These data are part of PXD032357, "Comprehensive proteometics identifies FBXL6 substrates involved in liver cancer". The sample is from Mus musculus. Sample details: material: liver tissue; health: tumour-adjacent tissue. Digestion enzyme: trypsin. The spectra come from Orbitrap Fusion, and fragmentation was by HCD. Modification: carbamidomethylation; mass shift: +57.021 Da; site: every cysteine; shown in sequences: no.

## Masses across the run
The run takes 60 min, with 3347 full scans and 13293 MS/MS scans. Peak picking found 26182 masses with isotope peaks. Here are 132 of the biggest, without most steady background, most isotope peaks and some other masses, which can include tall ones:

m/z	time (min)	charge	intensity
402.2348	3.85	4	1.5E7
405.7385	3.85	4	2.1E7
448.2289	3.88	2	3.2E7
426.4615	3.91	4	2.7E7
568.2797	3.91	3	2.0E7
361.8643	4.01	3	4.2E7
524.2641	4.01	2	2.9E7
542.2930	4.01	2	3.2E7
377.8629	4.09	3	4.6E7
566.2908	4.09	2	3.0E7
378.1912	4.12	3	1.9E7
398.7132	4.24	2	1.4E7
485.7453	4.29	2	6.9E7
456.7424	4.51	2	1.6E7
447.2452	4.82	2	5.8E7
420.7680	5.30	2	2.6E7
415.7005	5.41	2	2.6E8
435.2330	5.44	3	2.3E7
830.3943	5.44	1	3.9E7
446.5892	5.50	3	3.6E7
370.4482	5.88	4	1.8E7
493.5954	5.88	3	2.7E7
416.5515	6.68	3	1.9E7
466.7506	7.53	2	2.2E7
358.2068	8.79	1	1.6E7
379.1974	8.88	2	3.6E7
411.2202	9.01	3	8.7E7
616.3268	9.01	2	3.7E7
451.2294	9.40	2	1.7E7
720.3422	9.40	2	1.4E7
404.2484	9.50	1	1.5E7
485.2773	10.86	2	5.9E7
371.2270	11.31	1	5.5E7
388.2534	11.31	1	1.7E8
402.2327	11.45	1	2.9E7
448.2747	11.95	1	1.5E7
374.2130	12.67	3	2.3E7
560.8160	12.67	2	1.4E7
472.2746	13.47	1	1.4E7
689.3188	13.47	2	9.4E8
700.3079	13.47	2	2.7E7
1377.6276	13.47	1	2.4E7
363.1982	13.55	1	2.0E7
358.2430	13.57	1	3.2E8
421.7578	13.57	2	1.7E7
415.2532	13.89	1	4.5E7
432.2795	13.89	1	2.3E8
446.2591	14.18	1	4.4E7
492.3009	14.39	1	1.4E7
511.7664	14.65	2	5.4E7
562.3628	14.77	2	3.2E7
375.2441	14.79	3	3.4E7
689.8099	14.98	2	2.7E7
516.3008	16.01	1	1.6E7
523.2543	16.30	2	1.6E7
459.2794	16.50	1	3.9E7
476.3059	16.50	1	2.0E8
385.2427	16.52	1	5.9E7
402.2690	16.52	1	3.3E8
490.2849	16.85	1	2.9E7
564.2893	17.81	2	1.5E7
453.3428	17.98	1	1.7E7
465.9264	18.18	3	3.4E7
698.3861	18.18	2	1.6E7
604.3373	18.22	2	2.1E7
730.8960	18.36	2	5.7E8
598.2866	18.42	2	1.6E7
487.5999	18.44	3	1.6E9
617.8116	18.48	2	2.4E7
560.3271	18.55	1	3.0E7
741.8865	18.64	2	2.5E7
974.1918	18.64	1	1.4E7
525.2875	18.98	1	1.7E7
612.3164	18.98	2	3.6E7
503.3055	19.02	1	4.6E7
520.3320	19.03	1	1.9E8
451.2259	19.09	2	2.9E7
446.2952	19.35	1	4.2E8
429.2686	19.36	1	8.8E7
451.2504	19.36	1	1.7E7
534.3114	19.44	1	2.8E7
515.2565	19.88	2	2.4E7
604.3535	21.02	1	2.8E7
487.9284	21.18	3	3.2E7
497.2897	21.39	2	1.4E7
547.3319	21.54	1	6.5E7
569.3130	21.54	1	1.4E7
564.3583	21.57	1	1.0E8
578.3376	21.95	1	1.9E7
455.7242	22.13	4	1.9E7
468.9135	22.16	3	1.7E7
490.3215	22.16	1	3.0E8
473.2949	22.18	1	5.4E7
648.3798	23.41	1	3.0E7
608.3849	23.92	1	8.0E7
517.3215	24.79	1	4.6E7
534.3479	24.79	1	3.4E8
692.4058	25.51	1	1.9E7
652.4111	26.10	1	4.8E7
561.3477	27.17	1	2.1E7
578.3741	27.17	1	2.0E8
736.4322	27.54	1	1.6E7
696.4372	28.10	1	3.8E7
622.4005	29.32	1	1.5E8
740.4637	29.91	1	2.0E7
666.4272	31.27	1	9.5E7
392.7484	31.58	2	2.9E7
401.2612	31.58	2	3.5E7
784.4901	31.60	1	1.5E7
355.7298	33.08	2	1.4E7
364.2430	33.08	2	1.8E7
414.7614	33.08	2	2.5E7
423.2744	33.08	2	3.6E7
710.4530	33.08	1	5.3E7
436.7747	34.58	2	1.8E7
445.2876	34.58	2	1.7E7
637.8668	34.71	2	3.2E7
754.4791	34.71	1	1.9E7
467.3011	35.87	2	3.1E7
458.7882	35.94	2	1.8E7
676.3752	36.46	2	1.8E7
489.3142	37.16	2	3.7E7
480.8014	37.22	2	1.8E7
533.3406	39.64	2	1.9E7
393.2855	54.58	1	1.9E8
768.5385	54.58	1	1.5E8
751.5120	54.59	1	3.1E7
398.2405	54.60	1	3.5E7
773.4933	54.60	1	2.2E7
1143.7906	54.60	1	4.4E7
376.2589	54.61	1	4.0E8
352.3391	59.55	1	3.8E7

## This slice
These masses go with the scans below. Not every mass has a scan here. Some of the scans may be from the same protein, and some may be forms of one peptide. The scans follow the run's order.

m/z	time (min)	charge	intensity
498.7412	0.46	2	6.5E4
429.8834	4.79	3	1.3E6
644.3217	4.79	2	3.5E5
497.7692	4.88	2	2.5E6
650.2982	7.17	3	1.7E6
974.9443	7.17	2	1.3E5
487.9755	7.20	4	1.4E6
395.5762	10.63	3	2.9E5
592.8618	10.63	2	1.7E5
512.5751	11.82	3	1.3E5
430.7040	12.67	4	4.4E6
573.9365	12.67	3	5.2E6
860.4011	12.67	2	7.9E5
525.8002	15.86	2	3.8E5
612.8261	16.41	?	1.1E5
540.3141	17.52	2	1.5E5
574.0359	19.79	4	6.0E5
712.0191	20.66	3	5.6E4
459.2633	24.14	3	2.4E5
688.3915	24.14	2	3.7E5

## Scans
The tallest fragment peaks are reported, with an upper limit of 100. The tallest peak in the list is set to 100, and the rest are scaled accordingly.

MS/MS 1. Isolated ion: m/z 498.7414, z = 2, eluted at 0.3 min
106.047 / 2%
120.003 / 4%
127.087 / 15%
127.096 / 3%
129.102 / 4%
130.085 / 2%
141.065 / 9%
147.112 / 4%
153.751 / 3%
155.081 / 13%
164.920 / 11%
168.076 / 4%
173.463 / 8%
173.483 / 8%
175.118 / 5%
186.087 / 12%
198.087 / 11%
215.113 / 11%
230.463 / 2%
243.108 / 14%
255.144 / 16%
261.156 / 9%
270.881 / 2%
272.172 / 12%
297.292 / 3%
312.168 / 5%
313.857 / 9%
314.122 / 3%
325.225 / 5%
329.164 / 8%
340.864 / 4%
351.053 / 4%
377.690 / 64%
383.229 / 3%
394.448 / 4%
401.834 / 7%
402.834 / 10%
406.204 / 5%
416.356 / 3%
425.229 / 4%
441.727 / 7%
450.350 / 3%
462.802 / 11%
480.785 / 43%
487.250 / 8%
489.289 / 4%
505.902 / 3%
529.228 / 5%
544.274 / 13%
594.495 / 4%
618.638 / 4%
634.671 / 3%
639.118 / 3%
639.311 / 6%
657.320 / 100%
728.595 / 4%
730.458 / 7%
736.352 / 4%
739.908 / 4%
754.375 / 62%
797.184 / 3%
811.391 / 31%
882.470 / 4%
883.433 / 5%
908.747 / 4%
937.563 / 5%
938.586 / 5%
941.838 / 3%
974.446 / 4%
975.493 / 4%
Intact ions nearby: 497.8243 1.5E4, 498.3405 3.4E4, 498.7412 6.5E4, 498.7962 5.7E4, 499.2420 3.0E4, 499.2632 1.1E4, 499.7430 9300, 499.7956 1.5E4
Call: none found

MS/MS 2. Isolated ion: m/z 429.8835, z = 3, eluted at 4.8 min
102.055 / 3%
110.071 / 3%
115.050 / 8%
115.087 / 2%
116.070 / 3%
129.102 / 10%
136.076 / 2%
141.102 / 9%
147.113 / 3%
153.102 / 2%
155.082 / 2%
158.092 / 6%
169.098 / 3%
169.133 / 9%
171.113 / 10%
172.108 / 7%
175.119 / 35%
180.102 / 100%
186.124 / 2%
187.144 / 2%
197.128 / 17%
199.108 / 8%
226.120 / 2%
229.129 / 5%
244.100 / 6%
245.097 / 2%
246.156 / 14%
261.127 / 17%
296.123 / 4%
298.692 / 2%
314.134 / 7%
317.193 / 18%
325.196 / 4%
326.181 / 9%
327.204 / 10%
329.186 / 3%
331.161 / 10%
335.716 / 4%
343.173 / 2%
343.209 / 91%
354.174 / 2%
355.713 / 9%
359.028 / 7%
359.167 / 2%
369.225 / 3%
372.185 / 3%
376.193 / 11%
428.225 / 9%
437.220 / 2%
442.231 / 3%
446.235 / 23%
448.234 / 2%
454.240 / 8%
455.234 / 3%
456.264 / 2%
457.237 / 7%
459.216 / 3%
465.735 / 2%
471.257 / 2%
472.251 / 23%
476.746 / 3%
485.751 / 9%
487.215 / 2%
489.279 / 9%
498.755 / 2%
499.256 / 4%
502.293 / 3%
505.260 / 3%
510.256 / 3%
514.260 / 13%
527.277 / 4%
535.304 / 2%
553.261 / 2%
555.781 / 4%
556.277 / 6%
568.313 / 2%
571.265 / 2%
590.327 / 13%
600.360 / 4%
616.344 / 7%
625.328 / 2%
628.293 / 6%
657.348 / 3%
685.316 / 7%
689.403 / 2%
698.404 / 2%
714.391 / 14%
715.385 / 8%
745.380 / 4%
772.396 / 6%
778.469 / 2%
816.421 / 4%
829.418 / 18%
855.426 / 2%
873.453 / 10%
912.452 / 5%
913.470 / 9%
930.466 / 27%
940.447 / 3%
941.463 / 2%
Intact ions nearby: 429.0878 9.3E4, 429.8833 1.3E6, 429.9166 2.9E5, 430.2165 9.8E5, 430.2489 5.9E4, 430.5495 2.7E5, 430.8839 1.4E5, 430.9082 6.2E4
Call: IM[+15.9949]PTDK[+114.0429]EPAR, secure
Assigned peaks: 343.209 [y_3+]; 175.119 [y_1+]; 930.466 [y_7+]; 472.251 [y_4+]; 829.418 [y_6+]; 197.128 [b_2-CH4SO+]; 261.127 [b_2+]; 714.391 [y_5+]; 246.156 [y_2+]; 514.260 [y_8++]; 326.181 [y_3-NH3+]; 454.240 [y_4-H2O+]; 314.134 [internal PTD]; 172.108 [y_3++]; 685.316 [internal PTDK[+114.0429]E]; 158.092 [y_1-NH3+]; 229.129 [y_2-NH3+]; 912.452 [y_7-H2O+]; 296.123 [internal PTD-H2O]; 325.196 [y_3-H2O+]; 505.260 [y_8-H2O++]; 510.256 [b_5-CH4SO+]; 102.055 [E immonium]; 465.735 [y_7++]; 487.215 [internal DK[+114.0429]E]

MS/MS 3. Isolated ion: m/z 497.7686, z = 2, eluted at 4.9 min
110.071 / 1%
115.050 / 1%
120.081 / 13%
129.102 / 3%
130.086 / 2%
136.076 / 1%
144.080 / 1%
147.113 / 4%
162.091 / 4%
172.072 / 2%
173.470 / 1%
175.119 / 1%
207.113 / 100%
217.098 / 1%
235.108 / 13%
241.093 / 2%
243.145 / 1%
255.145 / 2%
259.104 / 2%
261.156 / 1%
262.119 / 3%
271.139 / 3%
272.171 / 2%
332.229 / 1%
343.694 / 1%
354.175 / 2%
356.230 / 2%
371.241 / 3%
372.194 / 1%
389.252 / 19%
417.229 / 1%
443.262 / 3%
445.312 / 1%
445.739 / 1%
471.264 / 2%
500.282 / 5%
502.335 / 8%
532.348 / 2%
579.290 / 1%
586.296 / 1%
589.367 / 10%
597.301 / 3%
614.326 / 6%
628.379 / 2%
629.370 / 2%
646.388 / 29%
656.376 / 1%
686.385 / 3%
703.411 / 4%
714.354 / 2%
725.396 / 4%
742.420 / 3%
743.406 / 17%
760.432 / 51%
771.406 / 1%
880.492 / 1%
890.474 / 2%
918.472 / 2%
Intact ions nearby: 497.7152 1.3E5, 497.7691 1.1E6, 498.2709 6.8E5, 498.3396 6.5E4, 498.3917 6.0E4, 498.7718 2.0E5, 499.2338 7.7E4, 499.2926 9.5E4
Call: SFNGSLK[+114.0429]K, secure
Assigned peaks: 207.113 [a_2+]; 760.432 [y_6+]; 646.388 [y_5+]; 389.252 [y_2+]; 743.406 [y_6-NH3+]; 235.108 [b_2+]; 120.081 [F immonium]; 589.367 [y_4+]; 502.335 [y_3+]; 500.282 [internal GSLK[+114.0429]]; 147.113 [y_1+]; 129.102 [y_1-H2O+]; 262.119 [internal FN]; 371.241 [y_2-H2O+]; 443.262 [internal SLK[+114.0429]]; 742.420 [y_6-H2O+]; 241.093 [internal NGS-H2O]; 356.230 [internal LK[+114.0429]]; 628.379 [y_5-H2O+]; 259.104 [internal NGS]; 130.086 [y_1-NH3+]; 172.072 [internal NG]; 890.474 [y_7-NH3+]; 445.739 [y_7-NH3++]; 217.098 [b_2-H2O+]

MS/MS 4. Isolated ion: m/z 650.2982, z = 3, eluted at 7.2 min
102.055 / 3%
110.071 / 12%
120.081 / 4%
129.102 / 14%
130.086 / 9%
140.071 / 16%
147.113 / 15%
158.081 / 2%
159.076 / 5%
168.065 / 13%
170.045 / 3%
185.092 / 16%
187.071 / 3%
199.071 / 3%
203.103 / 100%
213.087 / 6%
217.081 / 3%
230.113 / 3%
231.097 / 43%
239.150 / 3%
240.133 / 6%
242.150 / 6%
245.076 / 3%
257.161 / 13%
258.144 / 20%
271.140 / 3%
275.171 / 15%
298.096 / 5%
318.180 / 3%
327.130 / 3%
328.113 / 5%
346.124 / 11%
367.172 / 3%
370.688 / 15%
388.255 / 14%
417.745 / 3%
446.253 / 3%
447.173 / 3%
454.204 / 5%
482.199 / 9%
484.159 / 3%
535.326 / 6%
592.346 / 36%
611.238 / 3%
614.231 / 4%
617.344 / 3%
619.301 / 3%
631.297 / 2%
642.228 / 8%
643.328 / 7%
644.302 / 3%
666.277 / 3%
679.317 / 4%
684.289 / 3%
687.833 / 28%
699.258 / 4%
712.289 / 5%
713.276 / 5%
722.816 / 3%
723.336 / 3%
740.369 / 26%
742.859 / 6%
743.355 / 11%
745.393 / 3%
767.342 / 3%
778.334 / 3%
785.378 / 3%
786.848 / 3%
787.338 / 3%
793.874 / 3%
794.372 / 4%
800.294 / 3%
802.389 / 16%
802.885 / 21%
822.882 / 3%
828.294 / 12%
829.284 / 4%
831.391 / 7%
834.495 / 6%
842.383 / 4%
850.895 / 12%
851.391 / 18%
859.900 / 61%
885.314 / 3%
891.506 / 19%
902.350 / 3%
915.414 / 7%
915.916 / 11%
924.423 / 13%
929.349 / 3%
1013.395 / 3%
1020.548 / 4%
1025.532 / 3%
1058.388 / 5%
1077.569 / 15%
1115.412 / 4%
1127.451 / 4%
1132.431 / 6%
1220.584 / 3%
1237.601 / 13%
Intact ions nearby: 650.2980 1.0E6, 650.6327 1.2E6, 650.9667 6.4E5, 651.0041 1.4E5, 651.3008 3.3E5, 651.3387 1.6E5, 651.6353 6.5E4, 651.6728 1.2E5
Call: TEDTQHCGEGK[+114.0429]GFLQK, secure
Assigned peaks: 203.103 [a_2+]; 859.900 [y_14++]; 231.097 [b_2+]; 592.346 [y_5+]; 687.833 [y_11++]; 802.885 [y_13++ 13C]; 258.144 [y_2-NH3+]; 891.506 [y_7+]; 851.391 [y_14-NH3++]; 802.389 [y_13++]; 147.113 [y_1+]; 1077.569 [y_9+]; 275.171 [y_2+]; 388.255 [y_3+]; 129.102 [y_1-H2O+]; 257.161 [y_2-H2O+]; 1237.601 [y_10+]; 924.423 [y_15++]; 110.071 [H immonium]; 850.895 [y_14-H2O++]; 743.355 [y_12-NH3++]; 346.124 [b_3+]; 915.916 [y_15-NH3++]; 482.199 [internal DTQH]; 130.086 [y_1-NH3+]; 915.414 [y_15-H2O++]; 242.150 [internal LQ]; 742.859 [y_12-H2O++]; 213.087 [b_2-H2O+]; 535.326 [y_4+]; 1058.388 [b_9+]; 298.096 [internal HC]; 328.113 [b_3-H2O+]; 159.076 [internal GE-CO]; 712.289 [b_6+]; 679.317 [y_11-NH3++]; 120.081 [F immonium]; 1020.548 [y_8+]; 794.372 [y_13-NH3++ 13C]; 1115.412 [b_10+]; 367.172 [internal TQH]; 217.081 [internal DT]; 318.180 [internal GFL]; 102.055 [E immonium]; 793.874 [y_13-NH3++]; 1220.584 [y_10-NH3+]; 446.253 [y_7++]; 619.301 [y_10++]; 245.076 [internal ED]; 484.159 [internal HCGE]; 187.071 [internal GE]; 447.173 [b_4+]; 417.745 [y_6++]; 199.071 [internal DT-H2O]; 929.349 [b_8+]; 644.302 [p-H2O+++]; 230.113 [internal TQ]

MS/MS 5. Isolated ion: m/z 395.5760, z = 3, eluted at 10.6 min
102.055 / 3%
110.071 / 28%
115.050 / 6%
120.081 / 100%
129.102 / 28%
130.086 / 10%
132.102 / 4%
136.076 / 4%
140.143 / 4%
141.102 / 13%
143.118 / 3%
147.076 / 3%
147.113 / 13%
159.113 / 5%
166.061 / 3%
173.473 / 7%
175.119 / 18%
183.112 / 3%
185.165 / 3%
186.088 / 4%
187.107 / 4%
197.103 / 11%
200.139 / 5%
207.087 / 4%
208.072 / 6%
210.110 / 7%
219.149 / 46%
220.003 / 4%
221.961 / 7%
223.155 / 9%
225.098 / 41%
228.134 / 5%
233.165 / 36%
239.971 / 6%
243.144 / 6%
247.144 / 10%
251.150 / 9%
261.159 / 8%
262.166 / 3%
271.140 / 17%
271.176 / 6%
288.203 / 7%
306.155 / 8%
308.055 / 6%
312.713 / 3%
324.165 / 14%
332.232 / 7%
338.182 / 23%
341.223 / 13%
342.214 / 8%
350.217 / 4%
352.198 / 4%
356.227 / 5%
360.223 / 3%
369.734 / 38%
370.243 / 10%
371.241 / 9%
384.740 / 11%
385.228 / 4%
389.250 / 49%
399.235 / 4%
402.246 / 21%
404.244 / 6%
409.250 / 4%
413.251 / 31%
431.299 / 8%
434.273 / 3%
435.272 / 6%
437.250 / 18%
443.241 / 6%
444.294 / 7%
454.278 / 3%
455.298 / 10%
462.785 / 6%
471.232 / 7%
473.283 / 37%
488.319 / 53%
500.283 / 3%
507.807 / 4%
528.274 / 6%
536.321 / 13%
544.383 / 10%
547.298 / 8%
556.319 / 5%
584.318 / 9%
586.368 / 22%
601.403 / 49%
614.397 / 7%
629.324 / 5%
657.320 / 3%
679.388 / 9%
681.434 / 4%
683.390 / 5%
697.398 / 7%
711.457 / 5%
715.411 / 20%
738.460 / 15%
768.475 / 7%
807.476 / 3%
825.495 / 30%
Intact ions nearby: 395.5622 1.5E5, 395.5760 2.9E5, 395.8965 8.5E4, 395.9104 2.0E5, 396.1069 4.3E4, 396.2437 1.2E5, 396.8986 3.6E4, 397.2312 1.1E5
Call: LFVSHIVK[+114.0429]K, secure
Assigned peaks: 120.081 [F immonium]; 488.319 [y_3+]; 389.250 [y_2+]; 601.403 [y_4+]; 219.149 [internal FV-CO]; 225.098 [internal SH]; 369.734 [y_5++]; 233.165 [a_2+]; 413.251 [y_6++]; 825.495 [y_6+]; 110.071 [H immonium]; 129.102 [y_1-H2O+]; 338.182 [internal SHI]; 437.250 [internal VSHI]; 738.460 [y_5+]; 324.165 [internal VSH]; 147.113 [y_1+]; 536.321 [y_8++]; 197.103 [internal SH-CO]; 455.298 [internal IVK[+114.0429]]; 130.086 [y_1-NH3+]; 247.144 [internal FV]; 223.155 [internal HI-CO]; 251.150 [internal HI]; 371.241 [y_2-H2O+]; 584.318 [b_5+]; 679.388 [b_6-H2O+]; 306.155 [internal VSH-H2O]; 261.159 [b_2+]; 342.214 [b_3-H2O+]; 471.232 [internal FVSH]; 697.398 [b_6+]; 332.232 [a_3+]; 404.244 [y_6-H2O++]; 462.785 [y_7++]; 159.113 [internal VS-CO]; 187.107 [internal VS]; 350.217 [internal HIV]; 207.087 [internal SH-H2O]; 807.476 [y_6-H2O+]

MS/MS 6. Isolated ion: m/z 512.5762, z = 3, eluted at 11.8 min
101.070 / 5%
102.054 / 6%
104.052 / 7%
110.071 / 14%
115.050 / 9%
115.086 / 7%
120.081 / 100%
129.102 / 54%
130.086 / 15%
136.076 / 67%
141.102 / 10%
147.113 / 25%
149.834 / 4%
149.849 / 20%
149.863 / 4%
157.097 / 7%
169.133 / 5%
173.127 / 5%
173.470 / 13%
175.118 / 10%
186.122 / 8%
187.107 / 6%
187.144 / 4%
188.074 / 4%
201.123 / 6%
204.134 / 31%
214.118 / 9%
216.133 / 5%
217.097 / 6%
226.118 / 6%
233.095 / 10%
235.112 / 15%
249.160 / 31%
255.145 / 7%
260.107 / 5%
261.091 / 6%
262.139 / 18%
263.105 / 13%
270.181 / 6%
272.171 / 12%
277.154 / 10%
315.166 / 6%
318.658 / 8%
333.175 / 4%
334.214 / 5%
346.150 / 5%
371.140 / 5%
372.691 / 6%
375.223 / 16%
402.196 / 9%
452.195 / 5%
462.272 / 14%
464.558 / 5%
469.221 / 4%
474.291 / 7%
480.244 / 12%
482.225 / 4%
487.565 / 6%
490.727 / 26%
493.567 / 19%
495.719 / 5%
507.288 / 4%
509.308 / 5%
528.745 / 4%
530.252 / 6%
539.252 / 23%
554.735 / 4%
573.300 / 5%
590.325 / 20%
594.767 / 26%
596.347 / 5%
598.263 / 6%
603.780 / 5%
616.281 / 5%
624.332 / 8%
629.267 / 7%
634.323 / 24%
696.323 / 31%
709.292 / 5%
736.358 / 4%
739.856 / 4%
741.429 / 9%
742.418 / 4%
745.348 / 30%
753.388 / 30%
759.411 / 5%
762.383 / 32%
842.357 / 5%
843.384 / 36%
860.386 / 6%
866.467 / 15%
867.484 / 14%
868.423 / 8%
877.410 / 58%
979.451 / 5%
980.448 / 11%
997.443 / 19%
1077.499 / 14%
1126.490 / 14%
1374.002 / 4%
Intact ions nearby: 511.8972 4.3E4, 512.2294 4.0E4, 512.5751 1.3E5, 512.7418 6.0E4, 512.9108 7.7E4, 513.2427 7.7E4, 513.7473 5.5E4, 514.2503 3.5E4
Call: SK[+114.0429]EPHFTDFEGK, secure
Assigned peaks: 120.081 [F immonium]; 129.102 [y_1-H2O+]; 843.384 [y_7+]; 696.323 [y_6+]; 204.134 [y_2+]; 490.727 [y_8++]; 594.767 [y_10-H2O++]; 147.113 [y_1+]; 539.252 [y_9++]; 130.086 [y_1-NH3+]; 1077.499 [y_9+]; 110.071 [H immonium]; 480.244 [y_4+]; 980.448 [y_8+]; 186.122 [y_2-H2O+]; 315.166 [y_3-H2O+]; 102.054 [E immonium]; 598.263 [internal PHFTD]; 187.107 [y_2-NH3+]; 530.252 [y_9-H2O++]; 603.780 [y_10++]; 333.175 [y_3+]; 528.745 [b_8++]

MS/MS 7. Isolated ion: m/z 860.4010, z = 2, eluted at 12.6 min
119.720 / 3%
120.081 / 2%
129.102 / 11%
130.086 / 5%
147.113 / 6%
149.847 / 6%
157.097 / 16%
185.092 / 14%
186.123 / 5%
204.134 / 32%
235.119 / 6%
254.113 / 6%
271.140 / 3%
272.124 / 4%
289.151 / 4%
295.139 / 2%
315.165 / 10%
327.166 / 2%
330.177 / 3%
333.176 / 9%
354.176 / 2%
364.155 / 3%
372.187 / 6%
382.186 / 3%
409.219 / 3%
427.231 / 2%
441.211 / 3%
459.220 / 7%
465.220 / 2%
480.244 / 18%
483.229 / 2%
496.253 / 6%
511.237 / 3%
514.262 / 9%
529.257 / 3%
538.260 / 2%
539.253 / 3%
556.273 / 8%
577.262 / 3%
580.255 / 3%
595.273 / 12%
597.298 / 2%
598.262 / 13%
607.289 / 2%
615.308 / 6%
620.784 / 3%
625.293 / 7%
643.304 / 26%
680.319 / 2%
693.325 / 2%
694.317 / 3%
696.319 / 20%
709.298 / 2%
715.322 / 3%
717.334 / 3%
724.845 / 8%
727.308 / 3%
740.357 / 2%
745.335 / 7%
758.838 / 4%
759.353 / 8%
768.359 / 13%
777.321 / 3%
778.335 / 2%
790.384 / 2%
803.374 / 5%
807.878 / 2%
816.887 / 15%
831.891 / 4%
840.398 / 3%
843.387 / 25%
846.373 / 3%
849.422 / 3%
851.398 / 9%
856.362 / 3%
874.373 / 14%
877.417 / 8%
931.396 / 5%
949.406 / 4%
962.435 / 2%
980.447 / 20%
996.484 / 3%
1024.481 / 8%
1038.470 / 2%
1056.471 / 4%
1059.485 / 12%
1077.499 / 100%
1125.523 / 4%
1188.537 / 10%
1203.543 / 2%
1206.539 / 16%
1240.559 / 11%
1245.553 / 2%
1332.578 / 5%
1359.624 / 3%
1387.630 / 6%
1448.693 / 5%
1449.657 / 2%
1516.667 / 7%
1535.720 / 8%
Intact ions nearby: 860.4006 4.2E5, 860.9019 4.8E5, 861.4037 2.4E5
Against scan 6, the neutral mass is about 184.08 Da heavier. Recurring here: scan 6's y_2+, y_3+, y_4+, y_6+, y_7+, y_8+, y_9+ and y_9++. Shifted by that mass, divided by the ion's charge: that scan's b_8++ to 620.784 (b_10++ here).
Call: SPSK[+114.0429]EPHFTDFEGK, secure
Assigned peaks: 1077.499 [y_9+]; 204.134 [y_2+]; 643.304 [b_5+]; 843.387 [y_7+]; 696.319 [y_6+]; 980.447 [y_8+]; 480.244 [y_4+]; 157.097 [a_2+]; 1206.539 [y_10+]; 816.887 [y_13++]; 185.092 [b_2+]; 598.262 [internal PHFTD]; 768.359 [y_12++]; 1059.485 [y_9-H2O+]; 595.273 [y_5+]; 129.102 [y_1-H2O+]; 1240.559 [b_10+]; 1188.537 [y_10-H2O+]; 315.165 [y_3-H2O+]; 514.262 [b_4+]; 851.398 [p-H2O++]; 333.176 [y_3+]; 556.273 [internal PSK[+114.0429]E]; 759.353 [y_12-H2O++]; 724.845 [y_11++]; 1535.720 [y_12+]; 1024.481 [b_8+]; 877.417 [b_7+]; 625.293 [b_5-H2O+]; 1516.667 [b_12+]; 745.335 [internal PHFTDF]; 459.220 [internal SK[+114.0429]E]; 235.119 [internal PH]; 1387.630 [b_11+]; 147.113 [y_1+]; 254.113 [b_3-H2O+]; 496.253 [b_4-H2O+]; 372.187 [internal K[+114.0429]E]; 615.308 [a_5+]; 1448.693 [y_11+]; 186.123 [y_2-H2O+]; 130.086 [y_1-NH3+]; 272.124 [b_3+]; 1125.523 [b_9+]; 758.838 [b_12++]; 330.177 [internal SK[+114.0429]]; 620.784 [b_10++]; 539.253 [y_9++]; 694.317 [b_11++]; 996.484 [a_8+]; 382.186 [internal PHF]; 577.262 [y_5-H2O+]; 409.219 [internal PSK[+114.0429]-H2O]; 441.211 [internal SK[+114.0429]E-H2O]; 849.422 [a_7+]; 1359.624 [a_11+]; 807.878 [y_13-H2O++]; 354.176 [internal K[+114.0429]E-H2O]; 962.435 [y_8-H2O+]; 740.357 [b_6+]; 427.231 [internal PSK[+114.0429]]; 120.081 [F immonium]; 790.384 [internal PSK[+114.0429]EPH]

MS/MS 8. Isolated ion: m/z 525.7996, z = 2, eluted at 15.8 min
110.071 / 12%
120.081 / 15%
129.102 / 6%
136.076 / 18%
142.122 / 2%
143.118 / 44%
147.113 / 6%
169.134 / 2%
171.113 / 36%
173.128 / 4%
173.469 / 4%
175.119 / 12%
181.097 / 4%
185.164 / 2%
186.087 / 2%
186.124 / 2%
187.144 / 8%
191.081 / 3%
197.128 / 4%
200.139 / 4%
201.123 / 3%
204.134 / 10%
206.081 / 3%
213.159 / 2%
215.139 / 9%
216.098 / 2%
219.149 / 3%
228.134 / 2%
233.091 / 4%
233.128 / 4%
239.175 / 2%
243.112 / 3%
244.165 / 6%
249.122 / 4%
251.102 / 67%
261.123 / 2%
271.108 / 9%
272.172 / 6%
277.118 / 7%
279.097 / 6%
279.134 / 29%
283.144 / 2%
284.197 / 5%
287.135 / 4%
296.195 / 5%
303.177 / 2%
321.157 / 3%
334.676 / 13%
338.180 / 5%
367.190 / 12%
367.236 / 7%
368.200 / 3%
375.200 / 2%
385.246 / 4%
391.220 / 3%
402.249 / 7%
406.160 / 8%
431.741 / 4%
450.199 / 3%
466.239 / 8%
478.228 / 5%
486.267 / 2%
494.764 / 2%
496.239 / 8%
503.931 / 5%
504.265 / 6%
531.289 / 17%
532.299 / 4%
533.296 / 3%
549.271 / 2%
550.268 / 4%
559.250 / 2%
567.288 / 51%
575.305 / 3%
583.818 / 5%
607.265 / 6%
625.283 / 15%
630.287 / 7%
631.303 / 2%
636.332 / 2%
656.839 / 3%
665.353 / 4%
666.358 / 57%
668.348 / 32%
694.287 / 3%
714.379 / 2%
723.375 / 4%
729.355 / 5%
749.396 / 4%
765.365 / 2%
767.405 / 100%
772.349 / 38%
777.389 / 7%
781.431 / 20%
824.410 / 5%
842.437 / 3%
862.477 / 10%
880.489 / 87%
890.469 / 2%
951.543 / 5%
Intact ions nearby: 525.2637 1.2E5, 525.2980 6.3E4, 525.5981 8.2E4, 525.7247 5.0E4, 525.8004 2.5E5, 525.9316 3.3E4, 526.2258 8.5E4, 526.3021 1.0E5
Call: AVLTVTQYR, secure
Assigned peaks: 767.405 [y_6+]; 880.489 [y_7+]; 666.358 [y_5+]; 567.288 [y_4+]; 143.118 [a_2+]; 171.113 [b_2+]; 136.076 [Y immonium]; 175.119 [y_1+]; 862.477 [y_7-H2O+]; 215.139 [internal LT]; 187.144 [internal LT-CO]; 466.239 [y_3+]; 367.236 [b_4-H2O+]; 338.180 [y_2+]; 284.197 [b_3+]; 173.128 [internal TV-CO]; 431.741 [y_7-H2O++]; 197.128 [internal LT-H2O]; 385.246 [b_4+]; 550.268 [y_4-NH3+]; 749.396 [y_6-H2O+]; 201.123 [internal TV]; 321.157 [y_2-NH3+]; 213.159 [internal VL]; 185.164 [internal VL-CO]; 375.200 [y_6-H2O++]

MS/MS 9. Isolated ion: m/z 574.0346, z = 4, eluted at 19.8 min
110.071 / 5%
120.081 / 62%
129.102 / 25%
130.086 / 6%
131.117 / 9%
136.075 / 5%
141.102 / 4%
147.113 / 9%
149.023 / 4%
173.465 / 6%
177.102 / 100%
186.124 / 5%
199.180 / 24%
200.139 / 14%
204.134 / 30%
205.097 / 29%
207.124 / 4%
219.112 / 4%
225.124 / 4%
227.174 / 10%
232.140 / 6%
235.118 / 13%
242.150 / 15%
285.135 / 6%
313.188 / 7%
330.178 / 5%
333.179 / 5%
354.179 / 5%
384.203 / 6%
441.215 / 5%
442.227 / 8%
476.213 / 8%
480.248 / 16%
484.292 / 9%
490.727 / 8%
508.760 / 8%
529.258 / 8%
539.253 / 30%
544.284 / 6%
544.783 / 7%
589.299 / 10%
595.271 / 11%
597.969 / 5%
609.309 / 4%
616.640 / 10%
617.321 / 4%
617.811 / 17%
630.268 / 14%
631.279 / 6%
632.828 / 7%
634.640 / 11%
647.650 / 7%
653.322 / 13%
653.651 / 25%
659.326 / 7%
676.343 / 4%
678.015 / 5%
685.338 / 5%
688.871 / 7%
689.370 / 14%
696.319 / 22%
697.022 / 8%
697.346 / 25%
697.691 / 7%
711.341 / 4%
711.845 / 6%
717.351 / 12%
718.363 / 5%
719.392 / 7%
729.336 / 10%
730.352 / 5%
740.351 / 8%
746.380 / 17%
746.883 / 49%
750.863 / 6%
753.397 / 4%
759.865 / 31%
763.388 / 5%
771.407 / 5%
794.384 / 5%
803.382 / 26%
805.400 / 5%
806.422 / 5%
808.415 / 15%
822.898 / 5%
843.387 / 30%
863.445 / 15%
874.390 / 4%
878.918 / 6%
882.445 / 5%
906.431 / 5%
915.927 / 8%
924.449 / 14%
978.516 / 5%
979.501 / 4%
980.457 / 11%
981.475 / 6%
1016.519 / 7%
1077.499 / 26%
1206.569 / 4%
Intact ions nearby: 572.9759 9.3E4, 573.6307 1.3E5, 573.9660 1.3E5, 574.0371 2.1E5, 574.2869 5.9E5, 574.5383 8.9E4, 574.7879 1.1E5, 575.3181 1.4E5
Against scan 7, the neutral mass is about 573.32 Da heavier. The peaks in common include that scan's y_3+, y_4+, y_5+, y_6+, y_7+, y_8+, y_9+ and y_9++.
Call: GFLQK[+114.0429]SPSKEPHFTDFEGK, secure
Assigned peaks: 177.102 [a_2+]; 120.081 [F immonium]; 759.865 [y_13++]; 539.253 [y_9++]; 843.387 [y_7+]; 204.134 [y_2+]; 205.097 [b_2+]; 1077.499 [y_9+]; 803.382 [y_14++]; 697.346 [b_17+++]; 129.102 [y_1-H2O+]; 696.319 [y_6+]; 480.248 [y_4+]; 242.150 [internal LQ]; 924.449 [y_15++]; 235.118 [internal PH]; 717.351 [b_12-NH3++]; 980.457 [y_8+]; 595.271 [y_5+]; 616.640 [y_15+++]; 147.113 [y_1+]; 484.292 [internal LQK[+114.0429]]; 490.727 [y_8++]; 697.022 [y_17+++]; 442.227 [internal PSKE]; 915.927 [y_15-NH3++]; 659.326 [y_16+++]; 313.188 [internal PSK]; 285.135 [internal HF]; 750.863 [y_13-H2O++]; 711.845 [y_12++ 13C]; 130.086 [y_1-NH3+]; 110.071 [H immonium]; 333.179 [y_3+]; 794.384 [y_14-H2O++]; 186.124 [y_2-H2O+]; 330.178 [internal K[+114.0429]S]; 207.124 [internal PH-CO]; 676.343 [internal PSKEPH]; 711.341 [y_12++]

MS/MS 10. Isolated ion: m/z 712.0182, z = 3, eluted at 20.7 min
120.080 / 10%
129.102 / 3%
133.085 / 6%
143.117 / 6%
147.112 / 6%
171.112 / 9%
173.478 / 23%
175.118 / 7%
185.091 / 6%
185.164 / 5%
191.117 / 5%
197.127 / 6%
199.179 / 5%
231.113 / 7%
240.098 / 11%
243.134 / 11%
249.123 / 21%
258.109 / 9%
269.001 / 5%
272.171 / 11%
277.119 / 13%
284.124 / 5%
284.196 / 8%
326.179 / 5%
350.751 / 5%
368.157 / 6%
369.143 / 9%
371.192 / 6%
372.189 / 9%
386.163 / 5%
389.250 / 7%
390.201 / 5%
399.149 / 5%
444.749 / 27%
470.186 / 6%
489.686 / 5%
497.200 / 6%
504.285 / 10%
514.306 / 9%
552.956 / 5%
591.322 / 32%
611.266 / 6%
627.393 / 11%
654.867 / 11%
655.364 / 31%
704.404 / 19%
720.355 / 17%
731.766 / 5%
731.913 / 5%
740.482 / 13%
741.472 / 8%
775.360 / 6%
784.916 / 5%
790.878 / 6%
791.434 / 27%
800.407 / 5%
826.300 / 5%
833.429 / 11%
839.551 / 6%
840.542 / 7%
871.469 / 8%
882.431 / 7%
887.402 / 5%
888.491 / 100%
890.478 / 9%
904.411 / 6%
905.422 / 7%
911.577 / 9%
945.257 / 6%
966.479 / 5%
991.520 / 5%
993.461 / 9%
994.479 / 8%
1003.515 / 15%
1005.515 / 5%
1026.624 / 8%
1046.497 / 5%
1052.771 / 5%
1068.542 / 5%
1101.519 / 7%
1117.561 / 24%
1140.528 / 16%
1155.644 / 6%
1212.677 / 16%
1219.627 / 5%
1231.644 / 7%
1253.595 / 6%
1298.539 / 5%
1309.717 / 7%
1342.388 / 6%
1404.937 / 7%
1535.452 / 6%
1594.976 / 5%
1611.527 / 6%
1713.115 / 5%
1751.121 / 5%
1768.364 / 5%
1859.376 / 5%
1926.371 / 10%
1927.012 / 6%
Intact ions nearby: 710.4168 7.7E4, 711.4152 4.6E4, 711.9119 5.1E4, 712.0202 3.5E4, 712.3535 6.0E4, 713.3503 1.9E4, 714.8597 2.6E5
Call: EFLEQQEINDPSLSSK[+114.0429]R, secure
Assigned peaks: 888.491 [y_7+]; 591.322 [y_4+]; 791.434 [y_6+]; 444.749 [y_7++]; 1117.561 [y_9+]; 249.123 [a_2+]; 704.404 [y_5+]; 1003.515 [y_8+]; 277.119 [b_2+]; 120.080 [F immonium]; 504.285 [y_3+]; 372.189 [b_3-H2O+]; 871.469 [y_7-NH3+]; 994.479 [y_16-NH3++]; 175.118 [y_1+]; 371.192 [internal LEQ]; 775.360 [b_6+]; 904.411 [b_7+]; 390.201 [b_3+]

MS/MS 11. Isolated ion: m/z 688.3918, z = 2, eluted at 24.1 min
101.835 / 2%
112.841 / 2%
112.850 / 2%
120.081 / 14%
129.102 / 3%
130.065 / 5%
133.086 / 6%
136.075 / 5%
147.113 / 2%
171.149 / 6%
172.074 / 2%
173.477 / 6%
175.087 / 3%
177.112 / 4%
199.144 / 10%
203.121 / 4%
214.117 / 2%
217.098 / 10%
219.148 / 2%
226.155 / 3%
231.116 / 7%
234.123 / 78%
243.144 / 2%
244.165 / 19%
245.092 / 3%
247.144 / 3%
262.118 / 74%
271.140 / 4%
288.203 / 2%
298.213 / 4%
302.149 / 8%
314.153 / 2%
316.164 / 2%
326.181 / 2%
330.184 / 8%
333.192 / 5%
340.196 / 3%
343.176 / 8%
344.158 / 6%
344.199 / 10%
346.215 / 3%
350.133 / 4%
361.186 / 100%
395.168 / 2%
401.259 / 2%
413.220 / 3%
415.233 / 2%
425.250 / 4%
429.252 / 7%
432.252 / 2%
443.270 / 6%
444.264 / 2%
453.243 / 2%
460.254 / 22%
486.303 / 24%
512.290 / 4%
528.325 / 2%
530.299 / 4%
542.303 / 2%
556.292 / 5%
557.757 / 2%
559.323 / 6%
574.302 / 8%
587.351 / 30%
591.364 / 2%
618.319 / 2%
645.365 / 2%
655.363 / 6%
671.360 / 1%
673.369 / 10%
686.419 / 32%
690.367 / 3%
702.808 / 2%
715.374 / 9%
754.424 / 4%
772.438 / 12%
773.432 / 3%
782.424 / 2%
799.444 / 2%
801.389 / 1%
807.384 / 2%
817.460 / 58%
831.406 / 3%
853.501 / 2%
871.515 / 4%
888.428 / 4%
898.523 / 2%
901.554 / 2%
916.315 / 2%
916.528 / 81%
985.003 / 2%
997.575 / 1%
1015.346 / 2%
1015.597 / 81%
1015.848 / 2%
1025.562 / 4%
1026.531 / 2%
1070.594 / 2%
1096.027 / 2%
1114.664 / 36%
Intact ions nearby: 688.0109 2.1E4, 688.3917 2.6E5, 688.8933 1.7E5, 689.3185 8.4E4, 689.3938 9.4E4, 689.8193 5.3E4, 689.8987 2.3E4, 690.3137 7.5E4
Call: NFVVVMVTK[+114.0429]PK, secure
Assigned peaks: 361.186 [b_3+]; 1015.597 [y_8+]; 916.528 [y_7+]; 234.123 [a_2+]; 262.118 [b_2+]; 817.460 [y_6+]; 1114.664 [y_9+]; 686.419 [y_5+]; 587.351 [y_4+]; 486.303 [y_3+]; 460.254 [b_4+]; 244.165 [y_2+]; 120.081 [F immonium]; 199.144 [internal VV]; 574.302 [internal MVTK[+114.0429]]; 343.176 [b_3-H2O+]; 330.184 [internal VVM]; 429.252 [internal VVVM]; 231.116 [internal VM]; 559.323 [b_5+]; 171.149 [internal VV-CO]; 344.158 [b_3-NH3+]; 333.192 [a_3+]; 203.121 [internal VM-CO]; 298.213 [internal VVV]; 245.092 [b_2-NH3+]; 129.102 [y_1-H2O+]; 226.155 [y_2-H2O+]; 346.215 [internal FVV]; 690.367 [b_6+]; 340.196 [internal K[+114.0429]P]; 247.144 [internal FV]; 147.113 [y_1+]; 799.444 [y_6-H2O+]; 898.523 [y_7-H2O+]; 219.148 [internal FV-CO]

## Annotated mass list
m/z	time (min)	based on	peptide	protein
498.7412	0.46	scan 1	unlabelled	-
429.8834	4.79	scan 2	IM[+15.9949]PTDK[+114.0429]EPAR	Slc38a3
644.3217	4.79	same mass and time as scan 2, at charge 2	IM[+15.9949]PTDK[+114.0429]EPAR	Slc38a3
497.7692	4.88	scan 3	SFNGSLK[+114.0429]K	Nqo2
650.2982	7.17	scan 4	TEDTQHCGEGK[+114.0429]GFLQK	Slc38a3
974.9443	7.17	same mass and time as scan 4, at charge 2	TEDTQHCGEGK[+114.0429]GFLQK	Slc38a3
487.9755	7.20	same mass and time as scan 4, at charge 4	TEDTQHCGEGK[+114.0429]GFLQK	Slc38a3
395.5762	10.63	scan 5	LFVSHIVK[+114.0429]K	Cyp2j5
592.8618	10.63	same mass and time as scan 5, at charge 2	LFVSHIVK[+114.0429]K	Cyp2j5
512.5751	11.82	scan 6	SK[+114.0429]EPHFTDFEGK	Slc38a3
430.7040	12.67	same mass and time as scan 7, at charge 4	SPSK[+114.0429]EPHFTDFEGK	Slc38a3
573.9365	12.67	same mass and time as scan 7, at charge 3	SPSK[+114.0429]EPHFTDFEGK	Slc38a3
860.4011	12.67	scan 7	SPSK[+114.0429]EPHFTDFEGK	Slc38a3
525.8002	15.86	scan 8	AVLTVTQYR	Acad11
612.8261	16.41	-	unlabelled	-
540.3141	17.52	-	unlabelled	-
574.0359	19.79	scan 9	GFLQK[+114.0429]SPSKEPHFTDFEGK	Slc38a3
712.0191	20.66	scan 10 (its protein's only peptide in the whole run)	EFLEQQEINDPSLSSK[+114.0429]R	Marveld2 (rests on one peptide)
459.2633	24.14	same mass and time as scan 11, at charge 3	NFVVVMVTK[+114.0429]PK	Rad23b
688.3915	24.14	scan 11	NFVVVMVTK[+114.0429]PK	Rad23b

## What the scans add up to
- Scans 2, 4, 6, 7 and 9: 5 peptides of Sodium-coupled neutral amino acid transporter 3 (Slc38a3, Q9DCP2). These scans cover residues 35-64 and 456-465 of its 505 residues.